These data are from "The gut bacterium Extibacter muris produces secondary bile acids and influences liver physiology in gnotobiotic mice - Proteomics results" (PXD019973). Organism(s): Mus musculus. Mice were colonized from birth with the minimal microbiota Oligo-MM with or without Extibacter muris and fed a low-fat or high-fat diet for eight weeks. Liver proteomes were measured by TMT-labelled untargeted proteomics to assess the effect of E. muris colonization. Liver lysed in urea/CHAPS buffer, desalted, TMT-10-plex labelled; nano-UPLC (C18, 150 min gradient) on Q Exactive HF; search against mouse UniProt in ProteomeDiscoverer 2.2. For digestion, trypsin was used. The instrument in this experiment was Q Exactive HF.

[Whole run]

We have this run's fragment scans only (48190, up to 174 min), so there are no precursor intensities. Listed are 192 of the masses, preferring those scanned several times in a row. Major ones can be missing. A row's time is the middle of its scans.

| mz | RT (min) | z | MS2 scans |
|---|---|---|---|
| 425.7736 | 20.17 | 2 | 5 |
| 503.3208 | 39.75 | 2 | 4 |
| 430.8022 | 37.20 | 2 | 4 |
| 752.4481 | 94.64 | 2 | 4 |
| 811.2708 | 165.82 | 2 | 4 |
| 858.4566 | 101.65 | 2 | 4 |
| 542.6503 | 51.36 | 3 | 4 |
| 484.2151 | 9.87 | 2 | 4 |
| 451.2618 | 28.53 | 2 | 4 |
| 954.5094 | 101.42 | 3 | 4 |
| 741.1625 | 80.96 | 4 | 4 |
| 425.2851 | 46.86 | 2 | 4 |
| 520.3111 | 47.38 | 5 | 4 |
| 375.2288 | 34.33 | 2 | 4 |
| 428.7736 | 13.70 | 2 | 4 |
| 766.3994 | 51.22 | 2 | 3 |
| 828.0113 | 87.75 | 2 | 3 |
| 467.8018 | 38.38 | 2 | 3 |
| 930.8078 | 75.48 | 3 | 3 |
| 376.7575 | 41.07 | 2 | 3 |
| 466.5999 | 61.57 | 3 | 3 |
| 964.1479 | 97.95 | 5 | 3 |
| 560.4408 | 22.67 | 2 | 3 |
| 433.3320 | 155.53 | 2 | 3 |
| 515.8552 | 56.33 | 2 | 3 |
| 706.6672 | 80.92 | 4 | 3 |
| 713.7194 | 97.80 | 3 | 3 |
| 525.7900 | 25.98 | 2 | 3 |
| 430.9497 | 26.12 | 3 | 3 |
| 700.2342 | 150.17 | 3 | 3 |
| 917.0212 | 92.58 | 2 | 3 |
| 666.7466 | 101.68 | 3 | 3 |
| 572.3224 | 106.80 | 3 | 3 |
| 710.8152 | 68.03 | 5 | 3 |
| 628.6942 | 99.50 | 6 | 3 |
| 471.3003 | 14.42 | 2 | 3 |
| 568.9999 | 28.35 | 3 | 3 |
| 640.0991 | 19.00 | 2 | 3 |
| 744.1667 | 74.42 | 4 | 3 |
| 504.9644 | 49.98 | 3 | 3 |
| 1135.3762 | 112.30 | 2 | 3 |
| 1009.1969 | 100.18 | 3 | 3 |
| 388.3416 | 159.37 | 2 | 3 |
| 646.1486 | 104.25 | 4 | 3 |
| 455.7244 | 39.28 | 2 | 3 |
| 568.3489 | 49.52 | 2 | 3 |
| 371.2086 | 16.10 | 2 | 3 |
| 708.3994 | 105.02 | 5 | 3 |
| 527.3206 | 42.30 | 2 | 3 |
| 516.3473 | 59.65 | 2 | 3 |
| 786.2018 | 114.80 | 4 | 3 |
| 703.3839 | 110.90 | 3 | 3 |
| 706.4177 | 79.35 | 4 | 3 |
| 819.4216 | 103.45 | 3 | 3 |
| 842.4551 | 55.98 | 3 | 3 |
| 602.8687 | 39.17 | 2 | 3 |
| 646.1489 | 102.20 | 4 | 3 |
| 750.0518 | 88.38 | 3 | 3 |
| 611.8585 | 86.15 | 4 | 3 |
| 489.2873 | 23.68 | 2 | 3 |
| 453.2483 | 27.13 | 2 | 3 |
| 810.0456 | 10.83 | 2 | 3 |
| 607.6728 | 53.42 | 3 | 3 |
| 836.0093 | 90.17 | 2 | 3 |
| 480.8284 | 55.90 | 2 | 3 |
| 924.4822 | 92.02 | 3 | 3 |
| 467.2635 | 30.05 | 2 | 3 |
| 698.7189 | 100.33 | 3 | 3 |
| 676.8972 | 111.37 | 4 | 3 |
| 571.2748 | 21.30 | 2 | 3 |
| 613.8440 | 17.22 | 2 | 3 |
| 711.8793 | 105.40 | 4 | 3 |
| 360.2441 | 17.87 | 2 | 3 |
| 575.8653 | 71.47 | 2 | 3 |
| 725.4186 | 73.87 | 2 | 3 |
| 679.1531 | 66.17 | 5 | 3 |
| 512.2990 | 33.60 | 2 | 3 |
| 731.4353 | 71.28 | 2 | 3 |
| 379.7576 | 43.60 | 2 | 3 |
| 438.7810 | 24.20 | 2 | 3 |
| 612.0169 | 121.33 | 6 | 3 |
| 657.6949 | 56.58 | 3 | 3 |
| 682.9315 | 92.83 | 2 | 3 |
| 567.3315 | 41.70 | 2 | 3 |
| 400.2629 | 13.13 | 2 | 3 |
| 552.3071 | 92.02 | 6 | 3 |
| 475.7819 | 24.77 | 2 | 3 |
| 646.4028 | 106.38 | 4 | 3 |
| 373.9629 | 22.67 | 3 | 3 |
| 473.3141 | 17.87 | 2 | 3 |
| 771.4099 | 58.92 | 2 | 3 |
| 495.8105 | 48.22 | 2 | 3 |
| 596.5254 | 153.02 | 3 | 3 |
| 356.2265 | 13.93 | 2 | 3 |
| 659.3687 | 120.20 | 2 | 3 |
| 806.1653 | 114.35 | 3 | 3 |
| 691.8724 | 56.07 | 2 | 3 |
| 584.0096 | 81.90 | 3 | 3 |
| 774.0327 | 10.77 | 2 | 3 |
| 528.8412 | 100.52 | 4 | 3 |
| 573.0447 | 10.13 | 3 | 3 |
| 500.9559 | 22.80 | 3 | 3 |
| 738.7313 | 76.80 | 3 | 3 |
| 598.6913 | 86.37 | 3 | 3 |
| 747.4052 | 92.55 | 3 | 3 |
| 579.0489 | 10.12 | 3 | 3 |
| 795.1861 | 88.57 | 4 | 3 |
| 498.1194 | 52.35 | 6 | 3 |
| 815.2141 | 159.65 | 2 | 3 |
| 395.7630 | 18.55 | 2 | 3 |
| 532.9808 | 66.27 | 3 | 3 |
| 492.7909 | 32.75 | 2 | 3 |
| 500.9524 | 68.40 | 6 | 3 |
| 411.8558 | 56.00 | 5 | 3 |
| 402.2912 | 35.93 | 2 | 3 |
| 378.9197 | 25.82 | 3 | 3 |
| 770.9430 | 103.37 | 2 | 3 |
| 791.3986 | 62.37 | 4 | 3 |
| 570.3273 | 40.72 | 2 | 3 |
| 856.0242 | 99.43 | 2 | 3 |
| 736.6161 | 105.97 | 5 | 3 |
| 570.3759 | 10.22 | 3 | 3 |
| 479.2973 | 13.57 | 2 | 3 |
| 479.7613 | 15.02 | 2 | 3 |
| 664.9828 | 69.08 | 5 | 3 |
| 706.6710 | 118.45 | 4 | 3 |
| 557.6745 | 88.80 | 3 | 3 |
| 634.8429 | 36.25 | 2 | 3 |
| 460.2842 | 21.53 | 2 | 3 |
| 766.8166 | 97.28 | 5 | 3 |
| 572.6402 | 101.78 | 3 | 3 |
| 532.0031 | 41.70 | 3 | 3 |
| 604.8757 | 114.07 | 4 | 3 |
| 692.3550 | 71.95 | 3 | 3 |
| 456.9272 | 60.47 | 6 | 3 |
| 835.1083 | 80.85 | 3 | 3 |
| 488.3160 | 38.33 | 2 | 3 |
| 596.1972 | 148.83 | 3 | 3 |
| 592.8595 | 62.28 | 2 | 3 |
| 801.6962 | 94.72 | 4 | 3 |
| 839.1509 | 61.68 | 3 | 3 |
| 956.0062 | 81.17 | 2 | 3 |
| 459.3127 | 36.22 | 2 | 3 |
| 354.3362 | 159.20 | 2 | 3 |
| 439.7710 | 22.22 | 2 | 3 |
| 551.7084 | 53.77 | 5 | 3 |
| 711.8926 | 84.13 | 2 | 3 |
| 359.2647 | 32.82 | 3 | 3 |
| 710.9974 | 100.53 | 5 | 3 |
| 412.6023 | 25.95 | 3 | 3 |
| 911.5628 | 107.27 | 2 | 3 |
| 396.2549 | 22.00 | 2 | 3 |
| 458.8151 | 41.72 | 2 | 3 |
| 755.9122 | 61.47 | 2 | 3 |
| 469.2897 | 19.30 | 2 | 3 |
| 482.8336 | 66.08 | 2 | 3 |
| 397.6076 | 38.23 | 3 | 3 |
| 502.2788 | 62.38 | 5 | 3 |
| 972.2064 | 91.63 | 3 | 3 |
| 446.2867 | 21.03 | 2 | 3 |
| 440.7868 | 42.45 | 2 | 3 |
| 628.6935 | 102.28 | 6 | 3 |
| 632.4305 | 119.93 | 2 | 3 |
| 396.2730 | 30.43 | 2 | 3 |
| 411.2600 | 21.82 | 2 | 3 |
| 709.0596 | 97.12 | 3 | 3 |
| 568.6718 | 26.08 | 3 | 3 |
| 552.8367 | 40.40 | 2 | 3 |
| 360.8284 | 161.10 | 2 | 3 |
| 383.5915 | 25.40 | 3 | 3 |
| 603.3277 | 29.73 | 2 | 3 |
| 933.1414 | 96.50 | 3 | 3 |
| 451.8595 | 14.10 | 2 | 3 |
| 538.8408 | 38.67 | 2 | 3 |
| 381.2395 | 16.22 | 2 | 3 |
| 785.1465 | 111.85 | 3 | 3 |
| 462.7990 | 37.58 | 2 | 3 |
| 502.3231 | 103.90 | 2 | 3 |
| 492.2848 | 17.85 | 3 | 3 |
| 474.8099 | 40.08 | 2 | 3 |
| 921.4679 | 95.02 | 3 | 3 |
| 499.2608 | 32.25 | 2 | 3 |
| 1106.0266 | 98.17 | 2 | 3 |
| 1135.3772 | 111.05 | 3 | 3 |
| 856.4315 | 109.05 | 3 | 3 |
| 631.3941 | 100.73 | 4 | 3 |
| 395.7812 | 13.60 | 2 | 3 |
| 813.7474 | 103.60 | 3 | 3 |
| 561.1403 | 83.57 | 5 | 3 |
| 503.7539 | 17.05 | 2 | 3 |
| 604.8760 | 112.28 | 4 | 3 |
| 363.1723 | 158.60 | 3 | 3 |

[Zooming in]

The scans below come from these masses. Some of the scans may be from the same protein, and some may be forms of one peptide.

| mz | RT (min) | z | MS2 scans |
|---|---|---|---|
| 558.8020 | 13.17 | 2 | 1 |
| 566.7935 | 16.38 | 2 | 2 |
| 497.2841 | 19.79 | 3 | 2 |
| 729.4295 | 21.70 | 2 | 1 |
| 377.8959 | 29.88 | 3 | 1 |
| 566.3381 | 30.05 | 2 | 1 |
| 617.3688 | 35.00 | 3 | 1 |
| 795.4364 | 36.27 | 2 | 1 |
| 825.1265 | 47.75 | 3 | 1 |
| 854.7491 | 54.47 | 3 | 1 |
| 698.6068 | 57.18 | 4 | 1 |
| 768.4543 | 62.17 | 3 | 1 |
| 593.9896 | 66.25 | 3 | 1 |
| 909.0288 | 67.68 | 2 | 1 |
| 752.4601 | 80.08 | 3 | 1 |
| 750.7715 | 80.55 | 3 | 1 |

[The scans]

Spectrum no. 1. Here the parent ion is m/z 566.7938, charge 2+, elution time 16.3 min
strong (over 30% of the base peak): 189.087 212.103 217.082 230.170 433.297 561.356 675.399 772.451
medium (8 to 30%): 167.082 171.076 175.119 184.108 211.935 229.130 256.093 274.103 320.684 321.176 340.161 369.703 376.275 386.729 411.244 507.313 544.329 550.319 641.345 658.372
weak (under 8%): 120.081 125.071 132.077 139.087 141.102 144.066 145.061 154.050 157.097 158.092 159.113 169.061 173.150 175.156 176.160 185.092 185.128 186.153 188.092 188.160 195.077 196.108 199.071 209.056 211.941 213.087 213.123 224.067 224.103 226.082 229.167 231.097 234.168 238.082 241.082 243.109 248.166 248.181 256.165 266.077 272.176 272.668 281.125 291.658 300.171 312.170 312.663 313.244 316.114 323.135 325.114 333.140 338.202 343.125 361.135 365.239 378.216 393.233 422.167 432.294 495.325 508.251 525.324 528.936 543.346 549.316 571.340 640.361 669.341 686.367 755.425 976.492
Peptide matches:
1) SEGSPNQGK(+229.16): 0.99
Source protein: Ribosome-binding protein 1 (Rrbp1, Q99PL5)
Peaks accounted for:
mz,ion
433.297,y2
230.170,tag ion
561.356,y3
217.082,b2
189.087,a2
675.399,y4
772.451,y5
212.103,int PN
376.275,y1
544.329,y3-NH3
274.103,b3
167.082,int SP-H2O
658.372,y4-NH3
386.729,y5^2
340.161,int PNQ
184.108,int PN-CO
256.093,b3-H2O
543.346,y3-H2O
378.216,y5-NH3^2
145.061,int GS
755.425,y5-NH3
243.109,int NQ
185.092,int SP
157.097,int SP-CO
343.125,b4-H2O
199.071,b2-H2O
338.202,y4^2
333.140,a4
361.135,b4

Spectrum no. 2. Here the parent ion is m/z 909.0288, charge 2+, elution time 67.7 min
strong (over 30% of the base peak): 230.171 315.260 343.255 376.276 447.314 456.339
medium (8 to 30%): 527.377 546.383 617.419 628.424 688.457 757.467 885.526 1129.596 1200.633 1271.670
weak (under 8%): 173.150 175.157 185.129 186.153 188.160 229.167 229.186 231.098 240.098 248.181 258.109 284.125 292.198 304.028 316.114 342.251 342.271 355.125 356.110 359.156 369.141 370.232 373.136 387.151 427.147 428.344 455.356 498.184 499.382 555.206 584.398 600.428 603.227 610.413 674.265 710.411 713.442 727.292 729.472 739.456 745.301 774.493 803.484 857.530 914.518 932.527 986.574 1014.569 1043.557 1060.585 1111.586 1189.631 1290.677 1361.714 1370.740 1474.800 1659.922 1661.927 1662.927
Peptide matches:
1) (+229.16)-LLATEQEDAAVAK(+229.16): 0.99
Source protein: Ribosome-binding protein 1 (Rrbp1, Q99PL5)
Peaks accounted for:
mz,ion
230.171,tag ion
343.255,b1
456.339,b2
447.314,y2
315.260,a1
376.276,y1
527.377,b3
688.457,y5
1129.596,b8
546.383,y3
628.424,b4
757.467,b5
1200.633,b9
617.419,y4
1271.670,b10
885.526,b6
803.484,y6
428.344,a2
932.527,y7
258.109,int EQ
729.472,a5
1060.585,y8
1361.714,y11
1014.569,b7
610.413,b4-H2O
739.456,b5-H2O
1290.677,y10
1474.800,y12
499.382,a3
240.098,int EQ-H2O
373.136,int QED
369.141,int EQE-H2O
857.530,a6
600.428,a4
1043.557,y8-NH3
1370.740,b11
359.156,int TEQ
1189.631,y9
1111.586,b8-H2O
316.114,int EDA
231.098,int TE
914.518,y7-H2O
986.574,a7
355.125,int QED-H2O
387.151,int EQE
185.129,int LA

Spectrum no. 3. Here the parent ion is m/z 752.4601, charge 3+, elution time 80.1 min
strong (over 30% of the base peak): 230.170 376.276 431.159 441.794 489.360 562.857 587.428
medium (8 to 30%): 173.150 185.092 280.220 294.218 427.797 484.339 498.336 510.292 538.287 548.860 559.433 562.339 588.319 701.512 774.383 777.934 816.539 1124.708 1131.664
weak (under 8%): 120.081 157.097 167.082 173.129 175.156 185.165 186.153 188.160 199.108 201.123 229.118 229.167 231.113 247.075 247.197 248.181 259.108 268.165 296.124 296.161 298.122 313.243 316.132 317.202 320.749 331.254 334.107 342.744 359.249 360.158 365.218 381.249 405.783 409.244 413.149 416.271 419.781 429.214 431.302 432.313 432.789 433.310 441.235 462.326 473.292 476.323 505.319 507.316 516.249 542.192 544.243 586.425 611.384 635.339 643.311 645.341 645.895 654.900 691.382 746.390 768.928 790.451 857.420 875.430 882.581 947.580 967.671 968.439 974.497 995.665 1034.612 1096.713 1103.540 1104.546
Peptide matches:
1) (+229.16)-K(+229.16)PPTLEPSMDIVLK(+229.16): 0.99
Source protein: Ribosome-binding protein 1 (Rrbp1, Q99PL5)
Peaks accounted for:
mz,ion
230.170,tag ion
587.428,b1
376.276,y1
489.360,y2
441.794,b4^2
562.857,b6^2
431.159,int PSMD
559.433,a1
498.336,b5^2
701.512,y4
538.287,int PPTLE
777.934,b10^2
1131.664,y8
816.539,y5
185.092,int PS
1124.708,b6
294.218,b1^2
157.097,int PS-CO
334.107,int SMD
409.244,int PPTL
296.161,int PPT
342.744,b2^2
201.123,int DI-CO
654.900,b8^2
611.384,b7^2
432.789,b4-H2O^2
167.082,int PS-H2O
229.118,int DI
882.581,b4
947.580,y6
1034.612,y7
544.243,int PSMDI
645.895,b8-H2O^2
247.075,int MD
995.665,b5
359.249,y1-NH3
199.108,int PT
298.122,int PSM-H2O
635.339,int PPTLEP
441.235,int PTLE
1096.713,a6
967.671,a5
768.928,b10-H2O^2
360.158,int MDI
316.132,int PSM
643.311,int PSMDIV
Likely interfering peptide: (+229.16)-SVGDGETVEFDVVEGEK(+229.16) (3+, m/z 752.05): b2 416.271, b3 473.292, y2 505.319, y3 562.339, b4 588.319, b5 645.341, y4 691.382, b6 774.383, y5 790.451, b7 875.430, b8 974.497, b9 1103.540

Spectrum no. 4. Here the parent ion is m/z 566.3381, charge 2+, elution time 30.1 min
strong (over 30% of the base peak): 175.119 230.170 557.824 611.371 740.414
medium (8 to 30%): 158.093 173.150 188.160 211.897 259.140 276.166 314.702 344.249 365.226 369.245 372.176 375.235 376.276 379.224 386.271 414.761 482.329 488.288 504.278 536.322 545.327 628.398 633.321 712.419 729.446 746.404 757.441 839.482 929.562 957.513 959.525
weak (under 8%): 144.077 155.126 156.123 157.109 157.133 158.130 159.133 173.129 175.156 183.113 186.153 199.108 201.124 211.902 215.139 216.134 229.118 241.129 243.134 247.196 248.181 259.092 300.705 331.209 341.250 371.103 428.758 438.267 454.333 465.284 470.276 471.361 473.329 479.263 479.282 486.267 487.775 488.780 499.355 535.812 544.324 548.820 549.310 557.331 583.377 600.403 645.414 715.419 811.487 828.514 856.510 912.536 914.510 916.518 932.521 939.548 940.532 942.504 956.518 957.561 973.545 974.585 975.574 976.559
Peptide matches:
1) (+229.16)-RLEEVTR: 0.99
Source protein: Ribosome-binding protein 1 (Rrbp1, Q99PL5) (or a close relative)
Peaks accounted for:
mz,ion
175.119,y1
557.824,precursor-NH3^2
230.170,tag ion
740.414,b4-NH3
611.371,b3-NH3
379.224,b4^2
158.093,y1-NH3
746.404,y6
375.235,y3
757.441,b4
504.278,y4
259.140,y2-NH3
386.271,b1
628.398,b3
482.329,b2-NH3
839.482,b5-NH3
729.446,a4
372.176,int LEE
276.166,y2
929.562,a6
633.321,y5
243.134,int LE
600.403,a3
173.129,int VT-CO
828.514,a5
428.758,b5^2
201.124,int VT
856.510,b5
470.276,b6-H2O^2
939.548,b6-H2O
157.109,y1-H2O
557.331,precursor-H2O^2
183.113,int VT-H2O
479.282,b6^2
486.267,y4-H2O
215.139,int LE-CO
259.092,int EE
229.118,int EV
499.355,b2
957.561,b6
471.361,a2
940.532,b6-NH3

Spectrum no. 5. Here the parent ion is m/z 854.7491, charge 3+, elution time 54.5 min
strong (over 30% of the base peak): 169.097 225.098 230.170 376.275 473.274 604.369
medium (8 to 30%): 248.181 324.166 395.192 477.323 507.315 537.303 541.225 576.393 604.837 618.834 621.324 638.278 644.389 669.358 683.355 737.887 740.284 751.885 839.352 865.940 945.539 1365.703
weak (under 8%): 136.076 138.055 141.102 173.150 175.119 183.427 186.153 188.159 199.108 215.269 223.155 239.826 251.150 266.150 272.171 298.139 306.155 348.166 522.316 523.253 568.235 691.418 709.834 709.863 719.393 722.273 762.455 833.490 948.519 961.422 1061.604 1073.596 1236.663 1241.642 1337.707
Peptide matches:
1) SHVEDGDVAGSPAVPPAEQDPMK(+229.16): 0.99
Source protein: Ribosome-binding protein 1 (Rrbp1, Q99PL5)
Peaks accounted for:
mz,ion
604.369,y3
230.170,tag ion
376.275,y1
225.098,b2
621.324,y9^2
740.284,b7
324.166,b3
395.192,int PPAE
638.278,int PPAEQD
507.315,y2
541.225,int PAEQD
839.352,b8
266.150,int PPA
709.834,b15^2
722.273,b7-H2O
298.139,int PAE
1241.642,y9
568.235,b5
719.393,y4
523.253,int PPAEQ
306.155,b3-H2O

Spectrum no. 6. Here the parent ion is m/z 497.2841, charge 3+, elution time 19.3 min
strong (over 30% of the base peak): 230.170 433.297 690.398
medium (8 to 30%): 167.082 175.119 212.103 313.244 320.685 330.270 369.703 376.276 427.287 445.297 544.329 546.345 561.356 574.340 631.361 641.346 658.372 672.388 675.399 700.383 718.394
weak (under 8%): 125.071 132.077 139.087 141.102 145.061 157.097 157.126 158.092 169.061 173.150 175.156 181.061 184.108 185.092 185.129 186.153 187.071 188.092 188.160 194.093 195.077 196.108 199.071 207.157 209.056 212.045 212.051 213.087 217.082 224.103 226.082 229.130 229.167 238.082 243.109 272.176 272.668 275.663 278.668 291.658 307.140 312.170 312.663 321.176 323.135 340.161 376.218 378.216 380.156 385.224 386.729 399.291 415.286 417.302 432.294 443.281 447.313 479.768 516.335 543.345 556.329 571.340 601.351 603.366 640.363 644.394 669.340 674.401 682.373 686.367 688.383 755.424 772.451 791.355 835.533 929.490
Compared with scan 1, the neutral mass is about 357.26 Da heavier. Shared peaks include scan 1's y1, y2, y3, y4, y5 and y5^2. Moved by the same mass: scan 1's b2 to 574.340 (b3 here), b3 to 631.361 (b4 here), b4 to 718.394 (b5 here).
Peptide matches:
1) K(+229.16)SEGSPNQGK(+229.16): 0.95
Source protein: Ribosome-binding protein 1 (Rrbp1, Q99PL5)
Peaks accounted for:
mz,ion
230.170,tag ion
433.297,y2
690.398,a5
376.276,y1
561.356,y3
212.103,int PN
445.297,b2
544.329,y3-NH3
675.399,y4
718.394,b5
700.383,b5-H2O
574.340,b3
631.361,b4
658.372,y4-NH3
167.082,int SP-H2O
427.287,b2-H2O
330.270,a1
546.345,a3
184.108,int PN-CO
772.451,y5
543.345,y3-H2O
169.061,int EG-H2O
340.161,int PNQ
415.286,y2-H2O
755.424,y5-NH3
603.366,a4
187.071,int EG
386.729,y5^2
243.109,int NQ
417.302,a2
272.668,y3-NH3^2
199.071,int SE-H2O
378.216,y5-NH3^2
556.329,b3-H2O
185.092,int SP
929.490,b7
145.061,int GS
217.082,int SE
278.668,b3-H2O^2
157.097,int SP-CO

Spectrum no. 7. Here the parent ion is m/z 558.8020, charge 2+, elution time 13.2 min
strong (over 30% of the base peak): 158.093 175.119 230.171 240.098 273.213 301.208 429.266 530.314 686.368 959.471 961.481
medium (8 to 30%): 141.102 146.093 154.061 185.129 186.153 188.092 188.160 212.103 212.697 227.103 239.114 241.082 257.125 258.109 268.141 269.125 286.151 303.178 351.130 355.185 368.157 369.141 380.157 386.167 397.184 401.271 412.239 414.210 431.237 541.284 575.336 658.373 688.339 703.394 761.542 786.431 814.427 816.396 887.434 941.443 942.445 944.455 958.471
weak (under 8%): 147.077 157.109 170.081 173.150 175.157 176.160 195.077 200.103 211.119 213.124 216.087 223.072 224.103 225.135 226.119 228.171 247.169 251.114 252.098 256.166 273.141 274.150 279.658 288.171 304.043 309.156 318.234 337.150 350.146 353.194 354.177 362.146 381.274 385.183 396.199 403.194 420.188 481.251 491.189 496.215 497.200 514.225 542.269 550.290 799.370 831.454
Peptide matches:
1) (+229.16)-AQEQQQR: 0.90
Source protein: Ribosome-binding protein 1 (Rrbp1, Q99PL5)
Peaks accounted for:
mz,ion
230.171,tag ion
175.119,y1
429.266,b2
301.208,b1
686.368,b4
530.314,a3
158.093,y1-NH3
273.213,a1
286.151,y2-NH3
368.157,int QEQ-H2O
814.427,b5
658.373,a4
401.271,a2
816.396,y6
412.239,b2-NH3
386.167,int QEQ
541.284,b3-NH3
431.237,y3
303.178,y2
688.339,y5
786.431,a5
414.210,y3-NH3
385.183,int QQQ
542.269,y4-NH3
799.370,y6-NH3
550.290,precursor-NH3^2
514.225,int QEQQ
157.109,y1-H2O

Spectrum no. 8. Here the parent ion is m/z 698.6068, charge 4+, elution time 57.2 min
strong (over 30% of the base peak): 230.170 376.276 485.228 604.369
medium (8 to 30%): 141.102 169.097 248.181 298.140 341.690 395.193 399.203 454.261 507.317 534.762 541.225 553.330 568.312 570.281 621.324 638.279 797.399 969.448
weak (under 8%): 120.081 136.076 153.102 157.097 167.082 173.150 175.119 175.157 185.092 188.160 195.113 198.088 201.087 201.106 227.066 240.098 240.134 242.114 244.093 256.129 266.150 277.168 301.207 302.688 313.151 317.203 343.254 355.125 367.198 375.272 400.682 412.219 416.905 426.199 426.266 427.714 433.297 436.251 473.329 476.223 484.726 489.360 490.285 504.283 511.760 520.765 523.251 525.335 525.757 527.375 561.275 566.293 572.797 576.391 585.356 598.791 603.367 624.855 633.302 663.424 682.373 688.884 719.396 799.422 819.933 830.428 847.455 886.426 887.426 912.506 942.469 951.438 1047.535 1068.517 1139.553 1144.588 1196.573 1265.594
Against scan 5, this peptide measures about 229.17 Da heavier. Shared peaks include that scan's y1, y2, y3, y4 and y9^2. Shifted by that mass: that scan's b2 to 454.261, b3 to 553.330, b5 to 797.399, b7 to 969.448, b8 to 1068.517.
Peptide matches:
1) (+229.16)-SHVEDGDVAGSPAVPPAEQDPMK(+229.16): 0.99
Source protein: Ribosome-binding protein 1 (Rrbp1, Q99PL5)
Peaks accounted for:
mz,ion
485.228,b7^2
604.369,y3
376.276,y1
230.170,tag ion
169.097,int PA
621.324,y9^2
969.448,b7
638.279,int PPAEQD
454.261,b2
534.762,b8^2
141.102,int PA-CO
553.330,b3
570.281,b9^2
395.193,int PPAE
507.317,y2
797.399,b5
298.140,int PAE
541.225,int PAEQD
399.203,b5^2
341.690,b4^2
719.396,y4
266.150,int PPA
476.223,b7-H2O^2
1068.517,b8
427.714,b6^2
525.757,b8-H2O^2
1139.553,b9
682.373,b4
195.113,int PP
598.791,b10^2
523.251,int PPAEQ
633.302,b11-H2O^2
1265.594,b11-H2O
426.199,int PAEQ
302.688,y3^2
317.203,b1
277.168,b3^2
561.275,b9-H2O^2
167.082,int SP-H2O
847.455,y5
1196.573,b10
256.129,int SPA
572.797,y8^2
185.092,int SP
525.335,a3
313.151,int AGSP
426.266,a2
490.285,y2-NH3
951.438,b7-H2O
1047.535,y7
244.093,int QD
157.097,int SP-CO
436.251,b2-H2O
1144.588,y8
830.428,y5-NH3
242.114,int GSP
201.087,int AE

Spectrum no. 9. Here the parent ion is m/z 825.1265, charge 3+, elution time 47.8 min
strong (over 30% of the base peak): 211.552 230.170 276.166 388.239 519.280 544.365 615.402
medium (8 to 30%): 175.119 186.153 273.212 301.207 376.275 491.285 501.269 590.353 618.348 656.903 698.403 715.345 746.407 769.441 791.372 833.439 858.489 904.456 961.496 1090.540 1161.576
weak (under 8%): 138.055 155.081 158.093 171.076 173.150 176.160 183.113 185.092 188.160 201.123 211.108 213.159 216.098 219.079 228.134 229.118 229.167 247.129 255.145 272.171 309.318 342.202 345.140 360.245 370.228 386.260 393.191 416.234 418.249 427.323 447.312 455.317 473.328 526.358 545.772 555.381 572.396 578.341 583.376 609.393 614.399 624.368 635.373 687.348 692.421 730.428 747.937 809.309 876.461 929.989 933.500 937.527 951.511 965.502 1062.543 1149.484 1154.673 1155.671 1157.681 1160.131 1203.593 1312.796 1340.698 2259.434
Peptide matches:
1) (+229.16)-ASMVQSQEAPK(+229.16)QDAPAK(+229.16): 0.99
Source protein: Ribosome-binding protein 1 (Rrbp1, Q99PL5)
Peaks accounted for:
mz,ion
230.170,tag ion
615.402,y4
519.280,b3
544.365,y3
388.239,b2
618.348,b4
376.275,y1
746.407,b5
301.207,b1
1090.540,b8
698.403,int PK(+229.16)QD
769.441,int PK(+229.16)QDA
273.212,a1
491.285,a3
1161.576,b9
858.489,y6
656.903,y8^2
833.439,b6
590.353,a4
961.496,b7
501.269,b3-H2O
1312.796,y8
929.989,b13^2
730.428,y5
360.245,a2
447.312,y2
965.502,b14^2
228.134,int VQ
692.421,y9^2
216.098,int QS
933.500,a7
345.140,int SQE
370.228,b2-H2O
583.376,int PK(+229.16)Q
427.323,int PK(+229.16)-CO
526.358,y3-H2O
1062.543,a8
747.937,y10-H2O^2
455.317,int PK(+229.16)
219.079,int SM

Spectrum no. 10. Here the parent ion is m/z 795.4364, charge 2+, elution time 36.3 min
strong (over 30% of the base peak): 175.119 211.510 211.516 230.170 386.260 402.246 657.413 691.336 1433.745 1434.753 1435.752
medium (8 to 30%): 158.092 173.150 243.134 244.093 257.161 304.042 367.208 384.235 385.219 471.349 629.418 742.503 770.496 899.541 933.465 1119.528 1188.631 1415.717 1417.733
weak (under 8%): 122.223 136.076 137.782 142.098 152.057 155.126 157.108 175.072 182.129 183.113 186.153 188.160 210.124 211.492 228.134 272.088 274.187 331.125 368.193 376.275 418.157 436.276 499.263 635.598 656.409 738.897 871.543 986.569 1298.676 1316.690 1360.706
Peptide matches:
1) LK(+229.16)GELESSDQVR: 0.99
Source protein: Ribosome-binding protein 1 (Rrbp1, Q99PL5)
Peaks accounted for:
mz,ion
402.246,y3
175.119,y1
230.170,tag ion
657.413,b4
691.336,y6
1188.631,b9
1119.528,y10
158.092,y1-NH3
933.465,y8
629.418,a4
770.496,b5
471.349,b2
899.541,b6
257.161,y2-NH3
243.134,int EL
384.235,y3-H2O
244.093,int DQ
742.503,a5
385.219,y3-NH3
738.897,y11^2
418.157,int SSDQ
274.187,y2
871.543,a6
986.569,b7
1316.690,b10
1298.676,b10-H2O
228.134,int QV
157.108,y1-H2O
499.263,y4-H2O
175.072,int SS
331.125,int SDQ

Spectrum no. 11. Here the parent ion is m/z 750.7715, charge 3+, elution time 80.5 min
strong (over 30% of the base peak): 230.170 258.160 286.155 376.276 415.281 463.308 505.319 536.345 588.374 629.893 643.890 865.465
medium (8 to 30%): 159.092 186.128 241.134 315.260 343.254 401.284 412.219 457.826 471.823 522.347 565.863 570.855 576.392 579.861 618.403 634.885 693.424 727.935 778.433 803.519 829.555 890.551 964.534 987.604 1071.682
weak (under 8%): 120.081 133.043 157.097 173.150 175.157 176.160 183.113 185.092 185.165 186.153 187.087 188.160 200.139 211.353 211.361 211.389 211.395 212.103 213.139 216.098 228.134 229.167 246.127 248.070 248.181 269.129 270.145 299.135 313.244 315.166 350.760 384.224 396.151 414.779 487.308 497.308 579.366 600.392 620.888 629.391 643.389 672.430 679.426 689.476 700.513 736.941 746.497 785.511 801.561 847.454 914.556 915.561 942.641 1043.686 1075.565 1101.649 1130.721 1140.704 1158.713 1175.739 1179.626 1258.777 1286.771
Peptide matches:
1) (+229.16)-LK(+229.16)ELESQVSC(+57.02)LEK(+229.16): 0.99
Source protein: Ribosome-binding protein 1 (Rrbp1, Q99PL5)
Peaks accounted for:
mz,ion
230.170,tag ion
376.276,y1
463.308,b4-NH3^2
643.890,b7^2
536.345,b5^2
505.319,y2
865.465,y5
415.281,b3^2
579.861,b6^2
618.403,y3
471.823,b4^2
778.433,y4
634.885,b7-H2O^2
693.424,b8^2
829.555,b3
1071.682,b5
343.254,b1
964.534,y6
727.935,b9-H2O^2
570.855,b6-H2O^2
315.260,a1
1158.713,b6
228.134,int QV
487.308,y2-H2O
216.098,int SQ
248.070,int SC(+57.02)
1286.771,b7
942.641,b4
700.513,b2
133.043,imm C(cam)
350.760,b2^2
736.941,b9^2
1179.626,y8
1075.565,y7-NH3
315.166,int SQV
1258.777,a7
600.392,y3-H2O
200.139,int QV-CO
1043.686,a5
847.454,y5-H2O
1130.721,a6
801.561,a3
1140.704,b6-H2O

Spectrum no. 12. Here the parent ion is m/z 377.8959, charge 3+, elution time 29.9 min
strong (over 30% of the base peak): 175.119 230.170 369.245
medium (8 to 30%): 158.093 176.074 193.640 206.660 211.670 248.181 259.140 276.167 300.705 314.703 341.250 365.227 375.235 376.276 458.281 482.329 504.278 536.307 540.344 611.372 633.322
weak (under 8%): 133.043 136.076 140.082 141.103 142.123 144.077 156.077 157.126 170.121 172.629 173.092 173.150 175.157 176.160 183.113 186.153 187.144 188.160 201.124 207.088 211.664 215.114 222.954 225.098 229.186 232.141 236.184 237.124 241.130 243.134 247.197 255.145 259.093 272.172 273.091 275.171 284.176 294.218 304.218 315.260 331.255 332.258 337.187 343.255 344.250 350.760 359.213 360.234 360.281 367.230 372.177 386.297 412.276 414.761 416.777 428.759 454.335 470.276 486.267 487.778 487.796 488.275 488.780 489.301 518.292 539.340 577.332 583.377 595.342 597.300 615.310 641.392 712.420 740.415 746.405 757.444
Same neutral mass as scan 4, in a different charge state and at about the same time. The peaks in common include scan 4's b4, b5^2, y1, y2, y3, y4, y5 and y6.
Peptide matches:
1) (+229.16)-RLEEVTR: 0.99
Source protein: Ribosome-binding protein 1 (Rrbp1, Q99PL5) (or a close relative)
Peaks accounted for:
mz,ion
230.170,tag ion
175.119,y1
158.093,y1-NH3
276.167,y2
259.140,y2-NH3
375.235,y3
482.329,b2-NH3
314.703,b3^2
504.278,y4
611.372,b3-NH3
193.640,b1^2
633.322,y5
740.415,b4-NH3
746.405,y6
615.310,y5-H2O
486.267,y4-H2O
470.276,b6-H2O^2
757.444,b4
372.177,int LEE
428.759,b5^2

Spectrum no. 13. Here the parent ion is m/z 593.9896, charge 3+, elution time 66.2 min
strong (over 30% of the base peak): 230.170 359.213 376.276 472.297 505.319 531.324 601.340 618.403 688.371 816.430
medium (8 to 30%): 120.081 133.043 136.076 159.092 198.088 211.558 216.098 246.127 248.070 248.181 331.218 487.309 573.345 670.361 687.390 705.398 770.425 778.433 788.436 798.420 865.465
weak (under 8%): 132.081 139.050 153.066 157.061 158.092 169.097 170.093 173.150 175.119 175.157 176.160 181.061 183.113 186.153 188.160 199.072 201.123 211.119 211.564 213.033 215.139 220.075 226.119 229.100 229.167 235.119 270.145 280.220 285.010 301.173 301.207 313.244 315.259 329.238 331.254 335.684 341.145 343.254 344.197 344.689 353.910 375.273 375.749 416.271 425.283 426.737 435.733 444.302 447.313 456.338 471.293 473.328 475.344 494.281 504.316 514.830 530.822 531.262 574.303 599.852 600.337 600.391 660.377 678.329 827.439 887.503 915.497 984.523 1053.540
Compared with scan 11, this peptide measures about 470.35 Da lighter. Recurring here: that scan's y1, y2, y3, y4 and y5. Moved by the same mass: that scan's b3 to 359.213 (b1 here), b4 to 472.297 (b2 here), b5 to 601.340 (b3 here), b6 to 688.371 (b4 here), b7 to 816.430 (b5 here).
Peptide matches:
1) (+229.16)-ELESQVSC(+57.02)LEK(+229.16): 0.99
Source protein: Ribosome-binding protein 1 (Rrbp1, Q99PL5)
Peaks accounted for:
mz,ion
230.170,tag ion
376.276,y1
601.340,b3
505.319,y2
816.430,b5
472.297,b2
618.403,y3
359.213,b1
688.371,b4
788.436,a5
670.361,b4-H2O
487.309,y2-H2O
865.465,y5
798.420,b5-H2O
133.043,imm C(cam)
778.433,y4
573.345,a3
331.218,a1
248.070,int SC(+57.02)
216.098,int SQ
198.088,int SQ-H2O
660.377,a4
444.302,a2
915.497,b6
600.391,y3-H2O
984.523,b7-H2O
887.503,a6
220.075,int SC(+57.02)-CO

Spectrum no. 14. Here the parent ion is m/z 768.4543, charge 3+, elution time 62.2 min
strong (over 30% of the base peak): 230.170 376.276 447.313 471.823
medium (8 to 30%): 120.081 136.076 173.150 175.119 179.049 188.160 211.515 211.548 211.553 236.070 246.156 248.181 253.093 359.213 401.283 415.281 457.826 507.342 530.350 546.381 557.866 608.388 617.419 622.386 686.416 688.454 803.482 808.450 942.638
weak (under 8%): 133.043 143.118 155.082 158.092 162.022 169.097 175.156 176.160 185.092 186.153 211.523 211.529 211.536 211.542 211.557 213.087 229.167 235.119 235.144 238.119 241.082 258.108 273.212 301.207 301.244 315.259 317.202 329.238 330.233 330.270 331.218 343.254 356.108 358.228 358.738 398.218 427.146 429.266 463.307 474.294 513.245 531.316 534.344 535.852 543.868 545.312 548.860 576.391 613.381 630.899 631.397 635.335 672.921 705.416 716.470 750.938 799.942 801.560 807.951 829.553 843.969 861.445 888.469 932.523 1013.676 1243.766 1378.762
Against scan 2, this peptide measures about 486.30 Da heavier. The peaks in common include scan 2's y1, y2, y3, y4, y5, y6 and y7. Shifted by that mass: that scan's b1 to 829.553 (b3 here), b2 to 942.638 (b4 here), b3 to 1013.676 (b5 here), b5 to 1243.766 (b7 here).
Peptide matches:
1) (+229.16)-EK(+229.16)LLATEQEDAAVAK(+229.16): 0.99
Source protein: Ribosome-binding protein 1 (Rrbp1, Q99PL5)
Peaks accounted for:
mz,ion
230.170,tag ion
376.276,y1
447.313,y2
471.823,b4^2
808.450,b10^2
507.342,b5^2
546.381,y3
415.281,b3^2
622.386,b7^2
557.866,b6^2
617.419,y4
688.454,y5
686.416,b8^2
803.482,y6
359.213,b1
942.638,b4
750.938,b9^2
716.470,b2
358.738,b2^2
1013.676,b5
548.860,b6-H2O^2
829.553,b3
258.108,int EQ
613.381,b7-H2O^2
463.307,b4-NH3^2
799.942,b10-NH3^2
843.969,b11^2
932.523,y7
1243.766,b7
331.218,a1
801.560,a3

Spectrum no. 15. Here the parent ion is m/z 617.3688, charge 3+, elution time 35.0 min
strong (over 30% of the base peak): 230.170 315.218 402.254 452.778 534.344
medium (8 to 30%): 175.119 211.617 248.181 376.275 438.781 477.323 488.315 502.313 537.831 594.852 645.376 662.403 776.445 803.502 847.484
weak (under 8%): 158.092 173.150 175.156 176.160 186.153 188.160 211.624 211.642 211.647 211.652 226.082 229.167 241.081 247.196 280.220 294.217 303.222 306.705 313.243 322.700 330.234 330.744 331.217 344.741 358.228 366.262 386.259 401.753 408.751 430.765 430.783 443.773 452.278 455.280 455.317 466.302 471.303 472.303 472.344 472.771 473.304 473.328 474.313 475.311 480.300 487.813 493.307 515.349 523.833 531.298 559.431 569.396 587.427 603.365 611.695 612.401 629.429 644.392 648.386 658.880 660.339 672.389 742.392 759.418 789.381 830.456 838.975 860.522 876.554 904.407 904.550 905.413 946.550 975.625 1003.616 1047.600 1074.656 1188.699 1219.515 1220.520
Peptide matches:
1) (+229.16)-K(+229.16)TDTVANQGTK(+229.16): 0.99
Source protein: Ribosome-binding protein 1 (Rrbp1, Q99PL5)
Peaks accounted for:
mz,ion
402.254,b3^2
230.170,tag ion
452.778,b4^2
534.344,y3
376.275,y1
502.313,b5^2
803.502,b3
847.484,y6
477.323,y2
594.852,b7^2
537.831,b6^2
645.376,y4-NH3
776.445,y5
662.403,y4
904.550,b4
587.427,b1
443.773,b4-H2O^2
975.625,a5
1188.699,b7
1003.616,b5
611.695,precursor-NH3^3
1047.600,y8
294.217,b1^2
322.700,y4-H2O^2
1074.656,b6
493.307,b5-H2O^2
830.456,y6-NH3
559.431,a1
644.392,y4-H2O
946.550,y7
658.880,b8^2
876.554,a4
344.741,b2^2
759.418,y5-NH3
Likely interfering peptide: (+229.16)-TAEEEDEADPK(+229.16)R (3+, m/z 616.65): y1 175.119, b3 531.298, y3 629.429, b4 660.339, b5 789.381, b6 904.407, b9 1219.515

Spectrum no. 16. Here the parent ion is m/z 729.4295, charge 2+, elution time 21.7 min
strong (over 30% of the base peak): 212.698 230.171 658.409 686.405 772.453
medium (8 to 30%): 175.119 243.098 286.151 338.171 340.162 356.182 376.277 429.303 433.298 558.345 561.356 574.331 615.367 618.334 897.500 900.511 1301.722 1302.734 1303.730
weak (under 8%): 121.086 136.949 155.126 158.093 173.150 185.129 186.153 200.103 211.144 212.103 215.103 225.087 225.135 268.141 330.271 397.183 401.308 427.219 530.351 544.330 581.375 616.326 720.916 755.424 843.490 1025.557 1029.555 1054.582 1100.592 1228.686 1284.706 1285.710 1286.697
Peptide matches:
1) K(+229.16)AEGAPNQGK(+229.16): 0.95
2) (+229.16)-KAEGAPNQGK(+229.16): 0.05
Source protein: Ribosome-binding protein 1 (Rrbp1, Q99PL5)
Peaks accounted for under the best match:
mz,ion
230.171,tag ion
772.453,y5
686.405,b5
658.409,a5
433.298,y2
615.367,b4
376.277,y1
900.511,y7
558.345,b3
429.303,b2
340.162,int PNQ
897.500,b7
561.356,y3
530.351,a3
1029.555,y8
843.490,y6
544.330,y3-NH3
755.424,y5-NH3
1025.557,b8
212.103,int PN
1100.592,y9
720.916,precursor-NH3^2
401.308,a2
397.183,int PNQG
330.271,a1

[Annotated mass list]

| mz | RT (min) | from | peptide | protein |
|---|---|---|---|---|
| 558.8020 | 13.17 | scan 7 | (+229.16)-AQEQQQR | Rrbp1 |
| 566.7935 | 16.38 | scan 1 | SEGSPNQGK(+229.16) | Rrbp1 |
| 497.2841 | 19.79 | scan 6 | K(+229.16)SEGSPNQGK(+229.16) | Rrbp1 |
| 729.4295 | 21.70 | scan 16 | K(+229.16)AEGAPNQGK(+229.16) (site uncertain) | Rrbp1 |
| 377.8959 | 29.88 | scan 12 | (+229.16)-RLEEVTR | Rrbp1 (or a close relative) |
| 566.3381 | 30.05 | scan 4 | (+229.16)-RLEEVTR | Rrbp1 (or a close relative) |
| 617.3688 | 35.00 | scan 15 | (+229.16)-K(+229.16)TDTVANQGTK(+229.16) | Rrbp1 |
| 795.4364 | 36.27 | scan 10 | LK(+229.16)GELESSDQVR | Rrbp1 |
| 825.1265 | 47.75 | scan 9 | (+229.16)-ASMVQSQEAPK(+229.16)QDAPAK(+229.16) | Rrbp1 |
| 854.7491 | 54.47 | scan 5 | SHVEDGDVAGSPAVPPAEQDPMK(+229.16) | Rrbp1 |
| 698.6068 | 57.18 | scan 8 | (+229.16)-SHVEDGDVAGSPAVPPAEQDPMK(+229.16) | Rrbp1 |
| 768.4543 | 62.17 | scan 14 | (+229.16)-EK(+229.16)LLATEQEDAAVAK(+229.16) | Rrbp1 |
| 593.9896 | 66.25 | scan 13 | (+229.16)-ELESQVSC(+57.02)LEK(+229.16) | Rrbp1 |
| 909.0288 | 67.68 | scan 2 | (+229.16)-LLATEQEDAAVAK(+229.16) | Rrbp1 |
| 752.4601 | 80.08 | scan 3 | (+229.16)-K(+229.16)PPTLEPSMDIVLK(+229.16) | Rrbp1 |
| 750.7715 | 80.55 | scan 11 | (+229.16)-LK(+229.16)ELESQVSC(+57.02)LEK(+229.16) | Rrbp1 |

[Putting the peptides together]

- Scans 1, 2, 3, 4, 5, 6, 7, 8, 9, 10, 11, 12, 13, 14, 15 and 16: 14 peptides of Ribosome-binding protein 1 (Rrbp1, Q99PL5). These scans cover residues 742-752, 762-781, 813-829, 909-923, 1086-1092, 1111-1117, 1189-1201, 1299-1312, 1383-1394 and 1462-1484 of its 1605 residues. 1 of the peptides could also come from a close relative.